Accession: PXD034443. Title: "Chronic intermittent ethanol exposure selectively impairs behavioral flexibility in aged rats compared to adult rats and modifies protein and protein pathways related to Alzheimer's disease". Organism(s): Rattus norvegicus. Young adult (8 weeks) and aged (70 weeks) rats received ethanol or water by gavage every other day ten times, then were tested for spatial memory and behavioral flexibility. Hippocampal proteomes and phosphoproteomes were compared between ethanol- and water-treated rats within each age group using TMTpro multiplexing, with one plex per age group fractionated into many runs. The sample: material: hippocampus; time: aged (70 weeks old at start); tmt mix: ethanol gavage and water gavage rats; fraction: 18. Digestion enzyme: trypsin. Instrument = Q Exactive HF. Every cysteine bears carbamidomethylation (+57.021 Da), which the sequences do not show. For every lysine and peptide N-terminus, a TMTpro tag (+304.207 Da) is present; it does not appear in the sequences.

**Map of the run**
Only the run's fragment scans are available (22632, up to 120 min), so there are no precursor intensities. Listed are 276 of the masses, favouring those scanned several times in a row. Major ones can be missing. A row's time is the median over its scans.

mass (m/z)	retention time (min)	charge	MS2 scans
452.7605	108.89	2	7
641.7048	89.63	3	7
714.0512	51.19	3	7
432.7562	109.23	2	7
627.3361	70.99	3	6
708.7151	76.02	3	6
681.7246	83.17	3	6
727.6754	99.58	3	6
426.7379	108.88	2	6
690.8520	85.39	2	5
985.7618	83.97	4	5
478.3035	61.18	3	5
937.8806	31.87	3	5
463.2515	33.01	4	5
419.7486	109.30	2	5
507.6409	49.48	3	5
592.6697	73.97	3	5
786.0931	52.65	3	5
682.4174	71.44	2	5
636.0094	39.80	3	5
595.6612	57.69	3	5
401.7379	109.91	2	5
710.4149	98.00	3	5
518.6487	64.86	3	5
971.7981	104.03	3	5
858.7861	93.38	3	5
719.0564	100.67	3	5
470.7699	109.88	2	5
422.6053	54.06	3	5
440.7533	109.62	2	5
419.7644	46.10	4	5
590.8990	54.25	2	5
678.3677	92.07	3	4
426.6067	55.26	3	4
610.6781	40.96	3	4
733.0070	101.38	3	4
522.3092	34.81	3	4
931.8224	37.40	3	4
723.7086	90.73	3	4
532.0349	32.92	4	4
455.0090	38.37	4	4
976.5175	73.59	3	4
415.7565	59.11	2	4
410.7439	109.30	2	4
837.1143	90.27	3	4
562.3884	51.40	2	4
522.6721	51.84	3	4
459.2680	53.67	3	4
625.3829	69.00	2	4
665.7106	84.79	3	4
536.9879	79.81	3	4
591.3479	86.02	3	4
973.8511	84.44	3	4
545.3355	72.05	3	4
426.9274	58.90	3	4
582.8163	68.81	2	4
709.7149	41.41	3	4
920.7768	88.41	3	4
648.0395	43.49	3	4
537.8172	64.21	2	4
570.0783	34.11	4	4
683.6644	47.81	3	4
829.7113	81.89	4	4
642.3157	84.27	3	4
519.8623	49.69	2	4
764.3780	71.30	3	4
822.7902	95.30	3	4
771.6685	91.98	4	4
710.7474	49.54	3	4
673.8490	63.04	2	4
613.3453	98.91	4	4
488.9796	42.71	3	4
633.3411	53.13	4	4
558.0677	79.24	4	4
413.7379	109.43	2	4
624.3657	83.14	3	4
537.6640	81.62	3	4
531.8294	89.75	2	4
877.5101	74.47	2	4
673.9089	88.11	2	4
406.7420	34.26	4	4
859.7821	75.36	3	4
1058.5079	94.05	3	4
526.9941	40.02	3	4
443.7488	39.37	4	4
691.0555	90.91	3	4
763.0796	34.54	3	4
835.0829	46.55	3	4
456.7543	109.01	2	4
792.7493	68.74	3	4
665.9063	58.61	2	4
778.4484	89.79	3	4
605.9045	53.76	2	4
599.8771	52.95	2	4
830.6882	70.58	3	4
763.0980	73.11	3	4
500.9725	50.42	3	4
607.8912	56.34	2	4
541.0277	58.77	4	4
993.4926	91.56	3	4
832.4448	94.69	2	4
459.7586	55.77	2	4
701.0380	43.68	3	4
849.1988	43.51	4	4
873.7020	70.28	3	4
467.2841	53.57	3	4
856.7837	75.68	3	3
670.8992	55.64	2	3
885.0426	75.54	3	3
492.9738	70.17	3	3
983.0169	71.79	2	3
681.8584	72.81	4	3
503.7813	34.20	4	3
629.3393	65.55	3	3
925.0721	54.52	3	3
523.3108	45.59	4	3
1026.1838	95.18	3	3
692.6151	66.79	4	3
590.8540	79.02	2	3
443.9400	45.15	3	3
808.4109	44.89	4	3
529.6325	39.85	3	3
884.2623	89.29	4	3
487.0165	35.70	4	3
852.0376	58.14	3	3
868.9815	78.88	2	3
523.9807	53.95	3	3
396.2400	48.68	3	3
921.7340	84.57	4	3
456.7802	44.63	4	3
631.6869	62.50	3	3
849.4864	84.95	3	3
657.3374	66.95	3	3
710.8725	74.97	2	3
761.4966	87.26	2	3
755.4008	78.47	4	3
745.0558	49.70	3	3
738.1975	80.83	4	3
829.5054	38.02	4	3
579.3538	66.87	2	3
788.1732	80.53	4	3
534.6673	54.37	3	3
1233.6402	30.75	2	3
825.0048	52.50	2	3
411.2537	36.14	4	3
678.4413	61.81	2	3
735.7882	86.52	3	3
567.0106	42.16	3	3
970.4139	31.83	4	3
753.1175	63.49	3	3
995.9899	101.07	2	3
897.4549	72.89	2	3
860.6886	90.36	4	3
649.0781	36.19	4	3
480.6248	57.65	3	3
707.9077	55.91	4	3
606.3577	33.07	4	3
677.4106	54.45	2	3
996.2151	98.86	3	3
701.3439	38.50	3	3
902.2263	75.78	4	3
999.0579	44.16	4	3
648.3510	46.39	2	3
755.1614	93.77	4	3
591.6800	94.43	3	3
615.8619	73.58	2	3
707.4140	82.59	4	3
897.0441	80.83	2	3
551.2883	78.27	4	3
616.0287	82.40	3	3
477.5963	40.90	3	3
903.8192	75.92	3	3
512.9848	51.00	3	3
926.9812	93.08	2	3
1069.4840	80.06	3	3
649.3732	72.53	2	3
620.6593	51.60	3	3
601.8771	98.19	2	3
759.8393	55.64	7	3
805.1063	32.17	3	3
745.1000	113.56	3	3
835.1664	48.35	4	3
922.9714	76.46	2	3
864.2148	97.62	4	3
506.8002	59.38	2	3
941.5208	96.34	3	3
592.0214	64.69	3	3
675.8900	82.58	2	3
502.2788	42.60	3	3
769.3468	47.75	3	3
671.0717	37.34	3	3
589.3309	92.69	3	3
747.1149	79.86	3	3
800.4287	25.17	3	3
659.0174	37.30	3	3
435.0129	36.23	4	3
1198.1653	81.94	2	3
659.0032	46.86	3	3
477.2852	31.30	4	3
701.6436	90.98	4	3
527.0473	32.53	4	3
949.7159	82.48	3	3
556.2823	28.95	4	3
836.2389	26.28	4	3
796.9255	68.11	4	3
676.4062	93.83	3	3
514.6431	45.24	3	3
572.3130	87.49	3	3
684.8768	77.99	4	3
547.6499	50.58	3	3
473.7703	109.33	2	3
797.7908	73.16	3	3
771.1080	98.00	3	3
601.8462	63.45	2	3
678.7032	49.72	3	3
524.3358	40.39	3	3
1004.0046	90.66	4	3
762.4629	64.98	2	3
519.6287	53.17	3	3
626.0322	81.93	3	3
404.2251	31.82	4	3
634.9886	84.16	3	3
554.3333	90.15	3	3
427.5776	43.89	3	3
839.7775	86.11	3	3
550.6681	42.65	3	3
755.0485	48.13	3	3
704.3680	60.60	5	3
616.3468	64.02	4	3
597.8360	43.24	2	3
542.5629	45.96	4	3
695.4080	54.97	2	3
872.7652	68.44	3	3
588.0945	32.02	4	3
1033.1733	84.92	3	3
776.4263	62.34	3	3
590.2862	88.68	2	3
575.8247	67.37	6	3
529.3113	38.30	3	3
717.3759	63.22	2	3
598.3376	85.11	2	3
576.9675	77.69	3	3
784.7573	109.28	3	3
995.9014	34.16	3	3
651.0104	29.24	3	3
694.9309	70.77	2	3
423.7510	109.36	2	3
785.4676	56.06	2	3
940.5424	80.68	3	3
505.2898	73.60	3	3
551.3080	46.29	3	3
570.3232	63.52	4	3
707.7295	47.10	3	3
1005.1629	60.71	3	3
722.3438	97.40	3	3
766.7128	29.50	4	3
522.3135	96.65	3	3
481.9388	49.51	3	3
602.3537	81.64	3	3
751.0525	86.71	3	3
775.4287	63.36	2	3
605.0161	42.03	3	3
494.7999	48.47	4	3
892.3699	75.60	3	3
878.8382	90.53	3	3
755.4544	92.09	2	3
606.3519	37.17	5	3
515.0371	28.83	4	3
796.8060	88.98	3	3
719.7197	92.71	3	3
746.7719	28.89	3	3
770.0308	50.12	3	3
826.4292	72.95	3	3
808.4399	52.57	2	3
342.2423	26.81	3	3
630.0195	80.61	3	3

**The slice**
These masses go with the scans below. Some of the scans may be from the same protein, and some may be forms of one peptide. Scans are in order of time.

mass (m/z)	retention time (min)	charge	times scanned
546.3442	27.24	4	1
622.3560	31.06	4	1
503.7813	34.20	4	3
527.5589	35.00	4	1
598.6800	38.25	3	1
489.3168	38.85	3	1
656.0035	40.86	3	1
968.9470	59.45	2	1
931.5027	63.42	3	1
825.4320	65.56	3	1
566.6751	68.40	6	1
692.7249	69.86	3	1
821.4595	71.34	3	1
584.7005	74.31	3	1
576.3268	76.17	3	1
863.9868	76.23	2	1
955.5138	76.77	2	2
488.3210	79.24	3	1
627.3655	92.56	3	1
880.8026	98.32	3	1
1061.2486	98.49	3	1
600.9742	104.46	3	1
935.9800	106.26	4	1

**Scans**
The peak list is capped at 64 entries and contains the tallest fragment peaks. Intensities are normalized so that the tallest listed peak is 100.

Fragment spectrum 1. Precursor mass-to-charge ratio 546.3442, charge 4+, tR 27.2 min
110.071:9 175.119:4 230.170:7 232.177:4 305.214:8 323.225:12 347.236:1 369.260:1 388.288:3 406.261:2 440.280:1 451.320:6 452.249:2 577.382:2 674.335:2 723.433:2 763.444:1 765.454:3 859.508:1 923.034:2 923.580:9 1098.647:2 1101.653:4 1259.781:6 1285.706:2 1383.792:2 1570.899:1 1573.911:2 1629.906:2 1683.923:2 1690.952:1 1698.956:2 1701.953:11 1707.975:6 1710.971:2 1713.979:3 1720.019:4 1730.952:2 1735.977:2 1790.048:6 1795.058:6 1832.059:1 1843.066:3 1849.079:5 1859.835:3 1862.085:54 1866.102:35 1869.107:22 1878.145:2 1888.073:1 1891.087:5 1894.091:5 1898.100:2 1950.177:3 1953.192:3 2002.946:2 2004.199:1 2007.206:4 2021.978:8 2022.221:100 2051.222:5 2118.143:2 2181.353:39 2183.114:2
Rank 1: KADSSTTKK
Confidence in the match: high, 90%
Source protein: Protein DEK (Dek, Q6AXS3)
Ions assigned:
305.214  tag ion
369.260  b1^2+
451.320  y1
723.433  y8^2+
923.580  b3
1259.781  y6

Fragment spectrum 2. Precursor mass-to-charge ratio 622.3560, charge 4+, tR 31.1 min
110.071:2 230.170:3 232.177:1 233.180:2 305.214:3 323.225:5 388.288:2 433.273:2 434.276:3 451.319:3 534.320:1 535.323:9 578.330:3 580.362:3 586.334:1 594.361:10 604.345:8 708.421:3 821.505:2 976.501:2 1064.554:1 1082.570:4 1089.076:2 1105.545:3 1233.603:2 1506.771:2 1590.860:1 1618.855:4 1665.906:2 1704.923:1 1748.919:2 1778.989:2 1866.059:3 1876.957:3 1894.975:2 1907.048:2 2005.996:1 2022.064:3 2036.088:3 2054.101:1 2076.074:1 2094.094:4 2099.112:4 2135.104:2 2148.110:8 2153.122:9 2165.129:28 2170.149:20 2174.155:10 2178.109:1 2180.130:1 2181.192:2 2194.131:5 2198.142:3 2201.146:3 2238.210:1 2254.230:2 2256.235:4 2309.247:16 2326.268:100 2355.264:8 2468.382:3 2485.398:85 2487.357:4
Rank 1: QREEEEQKLQEK
Confidence in the match: high, 90%
Source protein: Zinc finger (CCCH type), RNA binding motif and serine/arginine rich 1 (Zrsr2-ps1, Q5RK33)
Ions assigned:
305.214  tag ion
433.273  b1
451.319  y1
580.362  y2
708.421  y3
821.505  y4
976.501  b5
1105.545  b6
1233.603  b7
1665.906  b8
1778.989  b9
1907.048  b10
2036.088  b11

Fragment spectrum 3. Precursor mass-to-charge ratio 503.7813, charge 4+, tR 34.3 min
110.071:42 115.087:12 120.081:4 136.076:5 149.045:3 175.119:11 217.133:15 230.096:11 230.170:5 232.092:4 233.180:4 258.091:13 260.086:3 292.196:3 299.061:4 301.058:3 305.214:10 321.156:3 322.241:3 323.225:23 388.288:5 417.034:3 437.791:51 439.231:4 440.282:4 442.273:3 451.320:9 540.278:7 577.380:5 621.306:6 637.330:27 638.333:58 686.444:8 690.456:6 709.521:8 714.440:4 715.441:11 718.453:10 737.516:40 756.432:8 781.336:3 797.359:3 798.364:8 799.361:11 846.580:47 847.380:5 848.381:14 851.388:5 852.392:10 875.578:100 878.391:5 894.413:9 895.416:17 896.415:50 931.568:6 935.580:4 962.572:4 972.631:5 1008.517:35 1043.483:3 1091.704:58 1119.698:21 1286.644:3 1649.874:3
Rank 1: KHPFPCPTTYR
Confidence in the match: very high, 99%
Source protein: NADPH--cytochrome P450 reductase (Por, P00388)
Ions assigned:
110.071  imm. H
120.081  imm. F
136.076  imm. Y
175.119  y1
292.196  b2^3+
305.214  tag ion
321.156  y2-NH3
437.791  b2^2+
439.231  y3
540.278  y4
637.330  y5
709.521  a1
737.516  b1
797.359  y6
846.580  a2
894.413  y7

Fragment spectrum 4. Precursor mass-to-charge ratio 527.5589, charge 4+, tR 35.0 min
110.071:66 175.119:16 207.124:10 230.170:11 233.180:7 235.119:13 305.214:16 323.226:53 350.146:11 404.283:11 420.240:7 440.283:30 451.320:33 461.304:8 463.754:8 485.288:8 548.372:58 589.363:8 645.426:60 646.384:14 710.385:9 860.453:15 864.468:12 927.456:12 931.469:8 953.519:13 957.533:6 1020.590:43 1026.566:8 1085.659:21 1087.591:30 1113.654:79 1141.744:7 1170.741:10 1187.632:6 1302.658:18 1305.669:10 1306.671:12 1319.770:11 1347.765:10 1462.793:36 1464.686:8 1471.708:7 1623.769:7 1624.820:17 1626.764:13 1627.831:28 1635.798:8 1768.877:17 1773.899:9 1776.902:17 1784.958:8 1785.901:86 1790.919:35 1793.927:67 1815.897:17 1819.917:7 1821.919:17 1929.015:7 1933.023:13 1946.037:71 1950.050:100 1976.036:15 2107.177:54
Rank 1: none found

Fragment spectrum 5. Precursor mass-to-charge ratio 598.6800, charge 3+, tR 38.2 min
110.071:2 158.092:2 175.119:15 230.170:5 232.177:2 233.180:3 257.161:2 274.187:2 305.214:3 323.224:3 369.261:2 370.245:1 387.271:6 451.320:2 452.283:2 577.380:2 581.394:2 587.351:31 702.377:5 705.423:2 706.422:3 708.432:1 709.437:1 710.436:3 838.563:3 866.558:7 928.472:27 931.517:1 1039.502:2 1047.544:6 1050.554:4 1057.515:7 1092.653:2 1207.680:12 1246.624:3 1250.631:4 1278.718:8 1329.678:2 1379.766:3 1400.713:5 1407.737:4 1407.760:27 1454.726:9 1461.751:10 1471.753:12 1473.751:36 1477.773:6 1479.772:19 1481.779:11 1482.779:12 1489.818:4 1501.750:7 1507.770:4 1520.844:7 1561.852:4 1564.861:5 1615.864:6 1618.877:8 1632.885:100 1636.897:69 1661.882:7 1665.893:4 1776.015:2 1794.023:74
Rank 1: KEPEDAELVR
Confidence in the match: very high, 99%
Source protein: A-kinase anchor protein 7 isoforms delta and gamma (Akap7, Q6JP77)
Ions assigned:
158.092  y1-NH3
175.119  y1
257.161  y2-NH3
274.187  y2
305.214  tag ion
369.261  b1^2+
370.245  y3-NH3
387.271  y3
587.351  y5
702.377  y6
838.563  a2
866.558  b2
928.472  y8
1039.502  y9-H2O
1057.515  y9
1092.653  b4
1207.680  b5
1278.718  b6
1379.766  a7
1407.760  b7
1520.844  b8
1794.023  prec

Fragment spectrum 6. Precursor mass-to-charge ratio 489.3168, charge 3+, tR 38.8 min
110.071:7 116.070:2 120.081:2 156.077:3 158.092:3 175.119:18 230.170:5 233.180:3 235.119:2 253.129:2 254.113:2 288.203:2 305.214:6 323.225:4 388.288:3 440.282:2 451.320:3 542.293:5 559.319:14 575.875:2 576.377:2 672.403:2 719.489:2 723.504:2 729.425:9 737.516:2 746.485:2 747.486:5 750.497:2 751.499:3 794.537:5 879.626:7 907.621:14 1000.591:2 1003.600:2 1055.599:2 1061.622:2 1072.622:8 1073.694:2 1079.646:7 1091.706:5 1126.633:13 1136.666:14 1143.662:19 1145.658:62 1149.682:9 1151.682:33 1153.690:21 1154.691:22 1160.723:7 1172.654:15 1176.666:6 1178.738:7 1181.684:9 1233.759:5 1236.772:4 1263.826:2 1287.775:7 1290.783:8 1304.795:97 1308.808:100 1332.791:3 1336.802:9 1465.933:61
Rank 1: KGIPSSLR
Confidence in the match: high, 90%
Source protein: TBC1 domain family, member 10b (Predicted) (Tbc1d10b, A6I9M3)
Ions assigned:
158.092  y1-NH3
175.119  y1
288.203  y2
305.214  tag ion
542.293  y5-NH3
559.319  y5
672.403  y6
729.425  y7
737.516  b1
794.537  b2
879.626  a3
907.621  b3
1073.694  b5-H2O
1091.706  b5
1160.723  b6-H2O
1178.738  b6
1465.933  prec

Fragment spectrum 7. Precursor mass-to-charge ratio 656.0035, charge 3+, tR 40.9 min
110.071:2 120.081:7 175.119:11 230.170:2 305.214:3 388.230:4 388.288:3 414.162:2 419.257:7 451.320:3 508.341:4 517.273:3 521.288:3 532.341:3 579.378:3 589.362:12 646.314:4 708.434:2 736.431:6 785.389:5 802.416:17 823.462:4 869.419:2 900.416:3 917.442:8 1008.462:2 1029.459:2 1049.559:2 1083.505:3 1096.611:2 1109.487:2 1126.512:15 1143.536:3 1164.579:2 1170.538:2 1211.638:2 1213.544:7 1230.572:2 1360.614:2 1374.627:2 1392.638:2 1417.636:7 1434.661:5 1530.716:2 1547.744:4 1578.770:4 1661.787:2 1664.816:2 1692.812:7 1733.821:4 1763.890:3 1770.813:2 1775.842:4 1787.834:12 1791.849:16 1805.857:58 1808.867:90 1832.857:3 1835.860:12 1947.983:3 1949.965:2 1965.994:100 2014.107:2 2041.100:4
Rank 1: NLGFSPEDREENVR
Confidence in the match: very high, 99%
Source protein: Bifunctional 3'-phosphoadenosine 5'-phosphosulfate synthase 1 (Papss1, A0A0G2K0L0)
Ions assigned:
120.081  imm. F
175.119  y1
305.214  tag ion
388.230  y3
419.257  b1
517.273  y4
532.341  b2
589.362  b3
646.314  y5
708.434  a4
736.431  b4
785.389  y6-NH3
802.416  y6
823.462  b5
900.416  y7-NH3
917.442  y7
1029.459  y8-NH3
1049.559  b7
1126.512  y9-NH3
1143.536  y9
1164.579  b8
1213.544  y10-NH3
1230.572  y10
1360.614  y11-NH3
1417.636  y12-NH3
1434.661  y12
1530.716  y13-NH3
1547.744  y13
1578.770  b11
1664.816  a12
1692.812  b12
1965.994  prec

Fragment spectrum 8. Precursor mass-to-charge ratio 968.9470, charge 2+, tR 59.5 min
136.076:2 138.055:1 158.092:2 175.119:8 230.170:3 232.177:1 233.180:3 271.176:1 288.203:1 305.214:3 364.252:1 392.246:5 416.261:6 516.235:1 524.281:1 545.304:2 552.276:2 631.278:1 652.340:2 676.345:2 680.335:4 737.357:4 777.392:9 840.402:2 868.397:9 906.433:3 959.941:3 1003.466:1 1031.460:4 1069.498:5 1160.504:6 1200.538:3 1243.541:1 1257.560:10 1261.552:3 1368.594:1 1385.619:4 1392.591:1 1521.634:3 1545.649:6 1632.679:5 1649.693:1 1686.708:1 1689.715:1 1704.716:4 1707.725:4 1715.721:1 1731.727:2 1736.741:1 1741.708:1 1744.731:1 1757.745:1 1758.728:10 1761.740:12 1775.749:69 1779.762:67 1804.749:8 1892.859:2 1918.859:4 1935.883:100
Rank 1: SCQGMYETMEQLR
Confidence in the match: very high, 99%
Source protein: TBC1 domain family, member 10b (Predicted) (Tbc1d10b, A6I9M3)
Ions assigned:
136.076  imm. Y
158.092  y1-NH3
175.119  y1
271.176  y2-NH3
288.203  y2
305.214  tag ion
364.252  a1
392.246  b1
416.261  y3
524.281  a2
545.304  y4
552.276  b2
652.340  a3
676.345  y5
680.335  b3
737.357  b4
777.392  y6
840.402  a5
868.397  b5
906.433  y7
959.941  prec-H2O^2+
1003.466  a6
1031.460  b6
1069.498  y8
1160.504  b7
1200.538  y9
1243.541  b8-H2O
1257.560  y10
1261.552  b8
1368.594  y11-NH3
1385.619  y11
1392.591  b9
1521.634  b10
1545.649  y12
1632.679  b11-NH3
1649.693  b11

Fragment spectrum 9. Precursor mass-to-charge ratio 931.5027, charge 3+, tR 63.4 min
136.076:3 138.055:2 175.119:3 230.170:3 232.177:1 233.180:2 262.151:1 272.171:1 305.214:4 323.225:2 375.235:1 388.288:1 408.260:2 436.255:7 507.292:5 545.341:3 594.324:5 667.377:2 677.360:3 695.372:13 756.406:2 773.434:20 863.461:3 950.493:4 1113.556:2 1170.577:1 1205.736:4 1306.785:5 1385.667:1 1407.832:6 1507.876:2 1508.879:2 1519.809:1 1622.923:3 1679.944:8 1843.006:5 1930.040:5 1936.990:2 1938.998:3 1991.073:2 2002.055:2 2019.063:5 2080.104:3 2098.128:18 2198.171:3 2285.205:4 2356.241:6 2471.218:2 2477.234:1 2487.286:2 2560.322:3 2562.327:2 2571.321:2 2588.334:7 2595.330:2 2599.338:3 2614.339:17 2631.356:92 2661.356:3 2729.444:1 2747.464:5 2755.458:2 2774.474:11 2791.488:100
Rank 1: MASTPASYGNTTTKPMGLLSR
Confidence in the match: very high, 99%
Source protein: Sec1 family domain-containing protein 1 (Scfd1, Q62991)
Ions assigned:
136.076  imm. Y
175.119  y1
262.151  y2
305.214  tag ion
375.235  y3
408.260  a1
436.255  b1
507.292  b2
545.341  y5
594.324  b3
667.377  a4
677.360  b4-H2O
695.372  b4
756.406  y7-NH3
773.434  y7
863.461  b6
950.493  b7
1113.556  b8
1170.577  b9
1205.736  y8
1306.785  y9
1385.667  b11
1407.832  y10
1508.879  y11
1622.923  y12
1679.944  y13
1843.006  y14
1930.040  y15
2002.055  b14-H2O
2080.104  y17-H2O
2098.128  y17

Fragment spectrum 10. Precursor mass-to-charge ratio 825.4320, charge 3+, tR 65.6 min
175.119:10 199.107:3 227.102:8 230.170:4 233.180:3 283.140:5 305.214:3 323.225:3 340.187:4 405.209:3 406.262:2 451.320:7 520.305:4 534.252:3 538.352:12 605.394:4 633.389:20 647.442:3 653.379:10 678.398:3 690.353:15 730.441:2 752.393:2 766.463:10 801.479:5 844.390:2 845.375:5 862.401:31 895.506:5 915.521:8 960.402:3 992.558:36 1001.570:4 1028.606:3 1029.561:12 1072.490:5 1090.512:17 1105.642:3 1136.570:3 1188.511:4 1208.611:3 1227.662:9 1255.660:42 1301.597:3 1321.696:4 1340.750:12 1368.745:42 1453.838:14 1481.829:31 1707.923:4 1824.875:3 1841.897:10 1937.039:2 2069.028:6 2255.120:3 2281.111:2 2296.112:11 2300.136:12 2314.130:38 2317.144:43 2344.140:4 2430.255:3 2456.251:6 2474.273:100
Rank 1: TGGLPANIQLDIDGDRETER
Confidence in the match: very high, 99%
Source protein: Ras GTPase-activating protein 3 (Rasa3, Q9QYJ2)
Ions assigned:
175.119  y1
283.140  PAN internal
305.214  tag ion
405.209  y3
406.262  b1
520.305  b3
534.252  y4
605.394  a4
633.389  b4
690.353  y5
730.441  b5
801.479  b6
844.390  y7-H2O
845.375  y7-NH3
862.401  y7
915.521  b7
960.402  y8-NH3
1028.606  b8
1090.512  y9
1188.511  y10-NH3
1301.597  y11-NH3
1824.875  y16-NH3
1841.897  y16
2069.028  y19
2474.273  prec

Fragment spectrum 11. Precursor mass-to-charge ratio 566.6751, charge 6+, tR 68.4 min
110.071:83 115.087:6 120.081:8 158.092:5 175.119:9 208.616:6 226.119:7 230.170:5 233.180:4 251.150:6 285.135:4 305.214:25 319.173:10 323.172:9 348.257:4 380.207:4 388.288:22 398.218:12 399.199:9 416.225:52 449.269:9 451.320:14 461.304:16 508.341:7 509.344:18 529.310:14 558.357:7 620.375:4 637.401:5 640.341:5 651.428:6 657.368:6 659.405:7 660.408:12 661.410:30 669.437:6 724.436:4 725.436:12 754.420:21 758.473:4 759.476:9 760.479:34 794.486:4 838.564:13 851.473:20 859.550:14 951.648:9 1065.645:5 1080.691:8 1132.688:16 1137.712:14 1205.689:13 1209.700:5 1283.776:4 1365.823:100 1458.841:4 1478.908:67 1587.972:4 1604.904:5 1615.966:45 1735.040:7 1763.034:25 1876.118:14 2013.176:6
Rank 1: TKIEGLDIHFIHVKPPQLPSGR
Confidence in the match: very high, 99%
Source protein: Epoxide hydrolase 1 (Ephx1, P07687)
Ions assigned:
110.071  imm. H
120.081  imm. F
158.092  y1-NH3
175.119  y1
208.616  y4^2+
226.119  PQ internal
251.150  IH internal
285.135  HF internal
305.214  tag ion
319.173  y3
323.172  PPQ internal
398.218  y4-H2O
399.199  y4-NH3
416.225  y4
529.310  y5
640.341  y6-NH3
657.368  y6
669.437  HVK internal
754.420  y7
838.564  b2
851.473  y8
951.648  b3
1080.691  b4
1137.712  b5
1283.776  y9
1365.823  b7
1478.908  b8
1587.972  a9
1615.966  b9
1735.040  a10
1763.034  b10
1876.118  b11
2013.176  b12

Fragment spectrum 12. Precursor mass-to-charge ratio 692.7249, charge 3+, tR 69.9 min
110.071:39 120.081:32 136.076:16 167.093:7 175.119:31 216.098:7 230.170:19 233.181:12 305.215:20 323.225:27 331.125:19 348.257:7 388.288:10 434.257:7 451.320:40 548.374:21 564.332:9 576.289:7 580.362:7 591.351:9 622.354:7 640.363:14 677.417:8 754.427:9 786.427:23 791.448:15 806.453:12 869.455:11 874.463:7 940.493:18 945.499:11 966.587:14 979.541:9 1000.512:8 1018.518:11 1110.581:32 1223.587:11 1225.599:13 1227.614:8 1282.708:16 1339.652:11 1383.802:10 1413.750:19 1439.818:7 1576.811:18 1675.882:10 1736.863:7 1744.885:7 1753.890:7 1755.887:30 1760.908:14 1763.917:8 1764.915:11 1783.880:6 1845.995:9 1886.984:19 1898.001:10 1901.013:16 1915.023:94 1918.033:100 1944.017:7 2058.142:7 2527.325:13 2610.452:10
Rank 1: KNDMANMYVLLR
Confidence in the match: very high, 99%
Source protein: Cullin 2 (Cul2, D4A0H4)
Ions assigned:
136.076  imm. Y
175.119  y1
305.215  tag ion
966.587  b3
979.541  y8
1110.581  y9
1225.599  y10
1282.708  b6
1339.652  y11
1413.750  b7
1576.811  b8
1675.882  b9

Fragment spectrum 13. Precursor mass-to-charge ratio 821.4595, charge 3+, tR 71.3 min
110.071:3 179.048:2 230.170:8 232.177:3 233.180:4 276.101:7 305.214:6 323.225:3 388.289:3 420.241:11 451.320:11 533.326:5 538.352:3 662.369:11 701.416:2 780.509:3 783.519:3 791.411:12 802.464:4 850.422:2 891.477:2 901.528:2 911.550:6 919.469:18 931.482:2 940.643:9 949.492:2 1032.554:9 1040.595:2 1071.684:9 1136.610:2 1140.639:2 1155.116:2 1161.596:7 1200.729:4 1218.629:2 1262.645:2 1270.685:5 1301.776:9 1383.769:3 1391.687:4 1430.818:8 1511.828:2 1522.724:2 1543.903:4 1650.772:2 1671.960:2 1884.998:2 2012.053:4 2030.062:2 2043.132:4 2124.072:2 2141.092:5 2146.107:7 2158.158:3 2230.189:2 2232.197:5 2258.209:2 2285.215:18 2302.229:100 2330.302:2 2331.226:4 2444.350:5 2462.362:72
Rank 1: DLEEQIETEMGKK
Confidence in the match: very high, 99%
Source protein: Coiled-coil domain-containing protein 22 (Ccdc22, P86182)
Ions assigned:
305.214  tag ion
420.241  b1
451.320  y1
533.326  b2
662.369  b3
791.411  b4
891.477  a5
919.469  b5
940.643  y3
1032.554  b6
1071.684  y4
1161.596  b7
1200.729  y5
1262.645  b8
1301.776  y6
1391.687  b9
1430.818  y7
1522.724  b10
1543.903  y8
1671.960  y9
2012.053  b12
2043.132  y12
2462.362  prec

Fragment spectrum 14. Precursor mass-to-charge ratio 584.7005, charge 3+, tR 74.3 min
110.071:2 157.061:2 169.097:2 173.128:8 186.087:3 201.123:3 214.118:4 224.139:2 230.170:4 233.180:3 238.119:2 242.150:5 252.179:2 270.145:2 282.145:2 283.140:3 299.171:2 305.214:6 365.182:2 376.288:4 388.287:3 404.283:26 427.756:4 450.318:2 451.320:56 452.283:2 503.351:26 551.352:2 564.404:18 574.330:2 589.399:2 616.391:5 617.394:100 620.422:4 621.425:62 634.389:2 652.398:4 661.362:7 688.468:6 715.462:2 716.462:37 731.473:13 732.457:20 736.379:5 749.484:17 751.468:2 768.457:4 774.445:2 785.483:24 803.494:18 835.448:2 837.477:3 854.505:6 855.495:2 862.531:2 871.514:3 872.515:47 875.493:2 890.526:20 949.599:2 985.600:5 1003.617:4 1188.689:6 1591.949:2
Rank 1: VVNVSSLQGLK
Confidence in the match: very high, 99%
Source protein: Carbonyl reductase [NADPH] 3 (Cbr3, B2GV72)
Ions assigned:
173.128  SL-CO internal
186.087  QG internal
201.123  SL internal
214.118  VN internal
242.150  LQ internal
299.171  LQG internal
305.214  tag ion
376.288  a1
404.283  b1
451.320  y1
503.351  b2
564.404  y2
589.399  a3
617.394  b3
621.425  y3
688.468  a4
716.462  b4
731.473  y4-H2O
732.457  y4-NH3
749.484  y4
785.483  b5-H2O
803.494  b5
862.531  a6
872.515  b6-H2O
890.526  b6
949.599  y6
985.600  b7-H2O
1003.617  b7
1188.689  b9

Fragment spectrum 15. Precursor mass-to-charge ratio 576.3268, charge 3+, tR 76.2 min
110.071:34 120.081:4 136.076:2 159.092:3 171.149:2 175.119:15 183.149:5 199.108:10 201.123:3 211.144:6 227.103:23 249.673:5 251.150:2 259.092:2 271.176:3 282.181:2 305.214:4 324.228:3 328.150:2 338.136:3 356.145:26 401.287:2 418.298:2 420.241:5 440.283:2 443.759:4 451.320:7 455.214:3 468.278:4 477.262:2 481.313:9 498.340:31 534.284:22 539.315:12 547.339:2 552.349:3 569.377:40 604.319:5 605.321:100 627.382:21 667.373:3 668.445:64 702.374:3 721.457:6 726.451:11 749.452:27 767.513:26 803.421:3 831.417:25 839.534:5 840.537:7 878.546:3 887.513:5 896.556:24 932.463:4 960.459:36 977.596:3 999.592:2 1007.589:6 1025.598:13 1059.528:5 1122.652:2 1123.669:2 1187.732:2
Rank 1: DGGAPEEVVAPLLR
Confidence in the match: very high, 99%
Source protein: Tubulin polyglutamylase complex subunit 1 (Tpgs1, D4A463)
Ions assigned:
175.119  y1
183.149  PL-CO internal
199.108  PE-CO internal
211.144  PL internal
227.103  PE internal
249.673  y4^2+
259.092  EE internal
271.176  y2-NH3
282.181  APL internal
305.214  tag ion
324.228  PLL internal
338.136  PEE-H2O internal
356.145  PEE internal
401.287  y3
420.241  b1
455.214  PEEV internal
477.262  b2
481.313  y4-NH3
498.340  y4
534.284  b3
552.349  y5-NH3
569.377  y5
605.321  b4
668.445  y6
702.374  b5
767.513  y7
803.421  a6
831.417  b6
878.546  y8-H2O
896.556  y8
932.463  a7
960.459  b7
1007.589  y9-H2O
1025.598  y9
1059.528  b8
1122.652  y10
Further peaks fit a co-eluting peptide: YAPLHLVPLIER, charge 3, m/z 575.68; its peaks: b2 539.315, y5 627.382, y6 726.451, b4 749.452, y7 839.534, b6 999.592

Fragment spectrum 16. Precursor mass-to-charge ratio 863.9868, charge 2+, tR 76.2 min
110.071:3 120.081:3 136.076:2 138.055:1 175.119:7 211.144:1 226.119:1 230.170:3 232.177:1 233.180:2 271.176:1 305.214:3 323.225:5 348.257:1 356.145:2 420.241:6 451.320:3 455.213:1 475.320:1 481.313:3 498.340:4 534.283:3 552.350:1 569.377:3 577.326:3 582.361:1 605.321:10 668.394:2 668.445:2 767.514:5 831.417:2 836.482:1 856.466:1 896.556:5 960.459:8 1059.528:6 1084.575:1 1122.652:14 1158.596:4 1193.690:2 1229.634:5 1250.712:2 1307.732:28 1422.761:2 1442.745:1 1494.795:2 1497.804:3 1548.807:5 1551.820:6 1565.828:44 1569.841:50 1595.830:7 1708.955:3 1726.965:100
Same neutral mass as scan 15, at another charge and at about the same time. Shared peaks include scan 15's b8, y1, y4, y5, y6, y7, y8 and y10.
Rank 1: DGGAPEEVVAPLLR
Confidence in the match: very high, 99%
Source protein: Tubulin polyglutamylase complex subunit 1 (Tpgs1, D4A463)
Ions assigned:
175.119  y1
226.119  GAP internal
271.176  y2-NH3
305.214  tag ion
356.145  PEE internal
420.241  b1
455.213  PEEV internal
481.313  y4-NH3
498.340  y4
534.283  b3
552.350  y5-NH3
569.377  y5
577.326  a4
605.321  b4
668.445  y6
767.514  y7
831.417  b6
896.556  y8
960.459  b7
1059.528  b8
1122.652  y10
1158.596  b9
1193.690  y11
1229.634  b10
1250.712  y12
1307.732  y13
1726.965  prec

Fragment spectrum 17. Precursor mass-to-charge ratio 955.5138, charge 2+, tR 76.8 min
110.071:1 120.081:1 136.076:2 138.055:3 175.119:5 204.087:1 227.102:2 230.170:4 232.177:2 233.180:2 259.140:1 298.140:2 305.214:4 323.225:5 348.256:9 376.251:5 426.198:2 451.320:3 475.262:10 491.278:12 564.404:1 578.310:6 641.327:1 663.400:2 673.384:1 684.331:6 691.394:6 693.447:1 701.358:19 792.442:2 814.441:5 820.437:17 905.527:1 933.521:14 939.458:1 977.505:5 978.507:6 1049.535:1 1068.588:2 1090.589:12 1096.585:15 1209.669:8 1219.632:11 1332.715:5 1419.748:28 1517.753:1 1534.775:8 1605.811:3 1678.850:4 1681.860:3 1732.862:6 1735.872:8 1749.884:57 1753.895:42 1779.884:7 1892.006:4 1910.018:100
Rank 1: ADSIEIYIPEAQTR
Confidence in the match: very high, 99%
Source protein: Disks large-associated protein 2 (Dlgap2, P97837) (or a close relative)
Ions assigned:
136.076  imm. Y
175.119  y1
227.102  PE internal
259.140  y2-NH3
298.140  PEA internal
305.214  tag ion
348.256  a1
376.251  b1
426.198  PEAQ internal
475.262  y4
491.278  b2
578.310  b3
663.400  a4
673.384  b4-H2O
684.331  y6-NH3
691.394  b4
701.358  y6
792.442  a5
814.441  y7
820.437  b5
905.527  a6
933.521  b6
977.505  y8
978.507  y8 isotope
1068.588  a7
1090.589  y9
1096.585  b7
1209.669  b8
1219.632  y10
1332.715  y11
1419.748  y12
1517.753  y13-NH3
1534.775  y13
1910.018  prec

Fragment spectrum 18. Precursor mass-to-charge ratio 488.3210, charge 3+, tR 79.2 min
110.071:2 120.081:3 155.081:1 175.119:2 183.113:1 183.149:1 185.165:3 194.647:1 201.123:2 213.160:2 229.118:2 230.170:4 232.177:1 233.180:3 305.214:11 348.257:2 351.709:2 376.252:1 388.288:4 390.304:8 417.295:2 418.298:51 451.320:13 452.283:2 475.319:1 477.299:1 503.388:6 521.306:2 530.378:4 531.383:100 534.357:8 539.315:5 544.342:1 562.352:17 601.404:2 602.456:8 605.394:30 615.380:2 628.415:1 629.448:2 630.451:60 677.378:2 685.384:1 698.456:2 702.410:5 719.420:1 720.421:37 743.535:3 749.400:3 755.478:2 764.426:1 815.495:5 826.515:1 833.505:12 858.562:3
Rank 1: LLVLDAT[Dehydrated]K
Confidence in the match: high, 90%
Source protein: 3-phosphoinositide-dependent protein kinase 1 (Pdpk1, O55173)
Ions assigned:
155.081  AT[Dehydrated] internal
185.165  LV-CO internal
201.123  LD-CO internal
213.160  LV internal
229.118  LD internal
305.214  tag ion
351.709  y4-H2O^2+
390.304  a1
418.298  b1
451.320  y1
503.388  a2
531.383  b2
534.357  y2
602.456  a3
605.394  y3
630.451  b3
702.410  y4-H2O
720.421  y4
743.535  b4
815.495  y5-H2O
833.505  y5
858.562  b5

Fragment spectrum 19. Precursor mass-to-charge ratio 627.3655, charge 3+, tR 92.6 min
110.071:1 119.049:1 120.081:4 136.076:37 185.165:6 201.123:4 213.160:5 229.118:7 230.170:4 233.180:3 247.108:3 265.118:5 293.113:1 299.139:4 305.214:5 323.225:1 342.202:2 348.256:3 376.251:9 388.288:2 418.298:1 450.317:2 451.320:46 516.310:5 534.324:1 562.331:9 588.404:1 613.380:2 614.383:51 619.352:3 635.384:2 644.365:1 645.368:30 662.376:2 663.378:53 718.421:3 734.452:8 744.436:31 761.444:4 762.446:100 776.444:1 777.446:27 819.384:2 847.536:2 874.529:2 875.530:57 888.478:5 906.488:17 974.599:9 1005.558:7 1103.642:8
Rank 1: AWTVLVEYYK
Confidence in the match: very high, 99%
Source protein: Bifunctional 3'-phosphoadenosine 5'-phosphosulfate synthase 1 (Papss1, A0A0G2K0L0)
Ions assigned:
136.076  imm. Y
185.165  VL-CO internal
201.123  TV internal
213.160  VL internal
229.118  VE internal
265.118  EY-CO internal
293.113  EY internal
305.214  tag ion
342.202  LVE internal
348.256  a1
376.251  b1
451.320  y1
562.331  b2
614.383  y2
635.384  a3
645.368  b3-H2O
663.378  b3
734.452  a4
744.436  b4-H2O
762.446  b4
777.446  y3
847.536  a5
875.530  b5
888.478  y4-H2O
906.488  y4
974.599  b6
1005.558  y5
1103.642  b7

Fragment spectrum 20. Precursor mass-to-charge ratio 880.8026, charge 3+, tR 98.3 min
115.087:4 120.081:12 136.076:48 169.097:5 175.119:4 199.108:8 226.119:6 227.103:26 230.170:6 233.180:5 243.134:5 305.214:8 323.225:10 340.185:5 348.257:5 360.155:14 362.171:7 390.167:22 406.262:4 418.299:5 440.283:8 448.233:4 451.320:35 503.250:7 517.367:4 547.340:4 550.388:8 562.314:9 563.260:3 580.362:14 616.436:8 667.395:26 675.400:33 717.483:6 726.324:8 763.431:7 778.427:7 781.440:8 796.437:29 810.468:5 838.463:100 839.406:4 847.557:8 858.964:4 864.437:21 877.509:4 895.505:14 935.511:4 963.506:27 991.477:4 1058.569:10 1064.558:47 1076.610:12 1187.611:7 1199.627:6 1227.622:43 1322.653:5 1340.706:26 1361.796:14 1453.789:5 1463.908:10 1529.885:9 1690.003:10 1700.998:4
Rank 1: EQIYPEYLIEYVESEK
Confidence in the match: very high, 99%
Source protein: Zinc finger CCCH-type antiviral protein 1 (Zc3hav1, F7F0B1)
Ions assigned:
136.076  imm. Y
199.108  PE-CO internal
227.103  PE internal
243.134  IE internal
305.214  tag ion
390.167  YPE internal
406.262  a1
451.320  y1
503.250  IYPE internal
562.314  b2
580.362  y2
667.395  y3
675.400  b3
778.427  y4-H2O
796.437  y4
810.468  a4
838.463  b4
895.505  y5
935.511  b5
1058.569  y6
1064.558  b6
1187.611  y7
1199.627  a7
1227.622  b7
1340.706  b8
1453.789  b9

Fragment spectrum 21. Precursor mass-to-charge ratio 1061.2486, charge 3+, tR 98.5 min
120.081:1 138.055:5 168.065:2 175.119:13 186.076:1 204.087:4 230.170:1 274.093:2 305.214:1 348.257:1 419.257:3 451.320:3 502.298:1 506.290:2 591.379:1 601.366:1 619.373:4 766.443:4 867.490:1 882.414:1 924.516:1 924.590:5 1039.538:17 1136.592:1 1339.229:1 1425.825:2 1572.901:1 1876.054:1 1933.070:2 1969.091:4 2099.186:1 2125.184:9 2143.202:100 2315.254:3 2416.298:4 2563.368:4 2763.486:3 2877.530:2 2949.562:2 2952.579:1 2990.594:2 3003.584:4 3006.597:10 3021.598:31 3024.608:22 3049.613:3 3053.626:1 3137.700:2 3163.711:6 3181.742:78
Rank 1: NSLFTGDPLGTGQFSFQRPLLVLVDR
Confidence in the match: very high, 99%
Source protein: Sec1 family domain-containing protein 1 (Scfd1, Q62991)
Ions assigned:
120.081  imm. F
175.119  y1
305.214  tag ion
419.257  b1
502.298  y4
506.290  b2
591.379  a3
601.366  y5
619.373  b3
766.443  b4
867.490  b5
924.516  b6
924.590  y8
1039.538  b7
1136.592  b8
1425.825  y12-NH3
1572.901  y13-NH3
1876.054  y16
1933.070  y17
2125.184  y19-H2O
2143.202  y19
2315.254  y21
2416.298  y22
2563.368  y23
2763.486  y25
2990.594  b25-NH3
3181.742  prec

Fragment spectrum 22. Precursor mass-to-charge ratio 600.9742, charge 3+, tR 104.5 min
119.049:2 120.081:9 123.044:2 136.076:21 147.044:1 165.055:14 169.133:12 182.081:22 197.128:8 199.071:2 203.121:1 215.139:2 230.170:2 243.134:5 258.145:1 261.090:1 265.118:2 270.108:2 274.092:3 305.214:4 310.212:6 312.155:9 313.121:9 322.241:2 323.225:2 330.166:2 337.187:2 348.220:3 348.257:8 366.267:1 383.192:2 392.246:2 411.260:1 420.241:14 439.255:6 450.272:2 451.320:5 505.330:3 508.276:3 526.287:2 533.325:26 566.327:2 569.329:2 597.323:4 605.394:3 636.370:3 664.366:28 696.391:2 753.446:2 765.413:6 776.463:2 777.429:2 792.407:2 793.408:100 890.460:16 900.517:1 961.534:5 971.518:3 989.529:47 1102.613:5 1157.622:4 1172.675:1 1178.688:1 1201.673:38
Rank 1: DLMEPVLESAVMY
Confidence in the match: very high, 99%
Source protein: Rab effector MyRIP (Myrip, Q7TNY7)
Ions assigned:
136.076  imm. Y
169.133  PV-CO internal
182.081  y1
197.128  PV internal
215.139  LE-CO internal
243.134  LE internal
258.145  SAV internal
261.090  ME internal
305.214  tag ion
310.212  PVL internal
312.155  LES-H2O internal
313.121  y2
330.166  LES internal
392.246  a1
420.241  b1
439.255  EPVL internal
505.330  a2
526.287  PVLES internal
533.325  b2
597.323  PVLESA internal
636.370  a3
664.366  b3
765.413  a4
793.408  b4
890.460  b5
961.534  a6
971.518  b6-H2O
989.529  b6
1102.613  b7

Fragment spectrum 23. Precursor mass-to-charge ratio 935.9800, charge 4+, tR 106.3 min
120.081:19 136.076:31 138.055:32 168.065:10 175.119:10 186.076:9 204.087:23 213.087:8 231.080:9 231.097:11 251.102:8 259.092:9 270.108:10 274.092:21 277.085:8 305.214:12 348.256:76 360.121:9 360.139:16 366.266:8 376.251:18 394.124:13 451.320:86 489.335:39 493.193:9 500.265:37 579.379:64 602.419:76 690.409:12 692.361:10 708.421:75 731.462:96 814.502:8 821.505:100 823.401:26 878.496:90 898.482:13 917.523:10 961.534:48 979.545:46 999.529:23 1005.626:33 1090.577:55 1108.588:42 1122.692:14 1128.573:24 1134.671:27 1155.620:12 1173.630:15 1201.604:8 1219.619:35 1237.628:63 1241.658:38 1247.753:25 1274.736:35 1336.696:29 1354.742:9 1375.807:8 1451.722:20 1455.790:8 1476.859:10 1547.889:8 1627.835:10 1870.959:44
Rank 1: ALLEM[Oxidation]TEEVDYDVDSYATQLEAILEQK
Confidence in the match: very high, 99%
Source protein: Kinesin-like protein KIF2A (Kif2a, Q9WV63)
Ions assigned:
136.076  imm. Y
213.087  TE-H2O internal
231.097  TE internal
251.102  SY internal
259.092  EE internal
277.085  EM[Oxidation] internal
305.214  tag ion
348.256  a1
360.139  TEE internal
376.251  b1
394.124  DYD internal
451.320  y1
489.335  b2
493.193  VDYD internal
579.379  y2
602.419  b3
690.409  y3-H2O
708.421  y3
731.462  b4
814.502  b5-CH4SO
821.505  y4
878.496  b5
961.534  b6-H2O
979.545  b6
1005.626  y6
1090.577  b7-H2O
1108.588  b7
1134.671  y7
1173.630  b8-CH4SO
1219.619  b8-H2O
1237.628  b8
1247.753  y8
1336.696  b9
1375.807  y9
1451.722  b10
1476.859  y10
1547.889  y11
1870.959  prec^2+

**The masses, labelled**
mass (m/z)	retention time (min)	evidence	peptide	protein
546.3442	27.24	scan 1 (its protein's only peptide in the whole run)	KADSSTTKK	Dek (rests on one peptide)
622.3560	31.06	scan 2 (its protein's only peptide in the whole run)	QREEEEQKLQEK	Zrsr2-ps1 (rests on one peptide)
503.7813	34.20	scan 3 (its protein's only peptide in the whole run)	KHPFPCPTTYR	Por (rests on one peptide)
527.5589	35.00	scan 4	no label	-
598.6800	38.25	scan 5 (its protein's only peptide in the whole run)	KEPEDAELVR	Akap7 (rests on one peptide)
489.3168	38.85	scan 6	KGIPSSLR	Tbc1d10b
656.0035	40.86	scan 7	NLGFSPEDREENVR	Papss1
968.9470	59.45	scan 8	SCQGMYETMEQLR	Tbc1d10b
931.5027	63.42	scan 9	MASTPASYGNTTTKPMGLLSR	Scfd1
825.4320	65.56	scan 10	TGGLPANIQLDIDGDRETER	Rasa3
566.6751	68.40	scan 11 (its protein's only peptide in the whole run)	TKIEGLDIHFIHVKPPQLPSGR	Ephx1 (rests on one peptide)
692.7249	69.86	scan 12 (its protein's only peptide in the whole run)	KNDMANMYVLLR	Cul2 (rests on one peptide)
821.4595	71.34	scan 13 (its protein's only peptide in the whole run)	DLEEQIETEMGKK	Ccdc22 (rests on one peptide)
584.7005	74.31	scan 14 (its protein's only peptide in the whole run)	VVNVSSLQGLK	Cbr3 (rests on one peptide)
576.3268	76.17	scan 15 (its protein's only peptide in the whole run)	DGGAPEEVVAPLLR	Tpgs1 (rests on one peptide)
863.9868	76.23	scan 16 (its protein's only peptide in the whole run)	DGGAPEEVVAPLLR	Tpgs1 (rests on one peptide)
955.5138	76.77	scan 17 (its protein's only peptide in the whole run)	ADSIEIYIPEAQTR	Dlgap2 (or a close relative) (rests on one peptide)
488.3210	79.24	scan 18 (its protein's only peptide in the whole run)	LLVLDAT[Dehydrated]K	Pdpk1 (rests on one peptide)
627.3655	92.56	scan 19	AWTVLVEYYK	Papss1
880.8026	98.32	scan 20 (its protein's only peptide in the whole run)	EQIYPEYLIEYVESEK	Zc3hav1 (rests on one peptide)
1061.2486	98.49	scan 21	NSLFTGDPLGTGQFSFQRPLLVLVDR	Scfd1
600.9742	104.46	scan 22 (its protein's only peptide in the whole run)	DLMEPVLESAVMY	Myrip (rests on one peptide)
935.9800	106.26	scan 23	ALLEM[Oxidation]TEEVDYDVDSYATQLEAILEQK	Kif2a

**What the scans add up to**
- Scans 6 and 8: 2 peptides of TBC1 domain family, member 10b (Predicted) (Tbc1d10b, A6I9M3). These scans cover residues 342-349 and 555-567 of its 795 residues.
- Scans 7 and 19: 2 peptides of Bifunctional 3'-phosphoadenosine 5'-phosphosulfate synthase 1 (Papss1, A0A0G2K0L0). These scans cover residues 98-111 and 610-619 of its 624 residues.
- Scans 9 and 21: 2 peptides of Sec1 family domain-containing protein 1 (Scfd1, Q62991). These scans cover residues 233-258 and 497-517 of its 637 residues.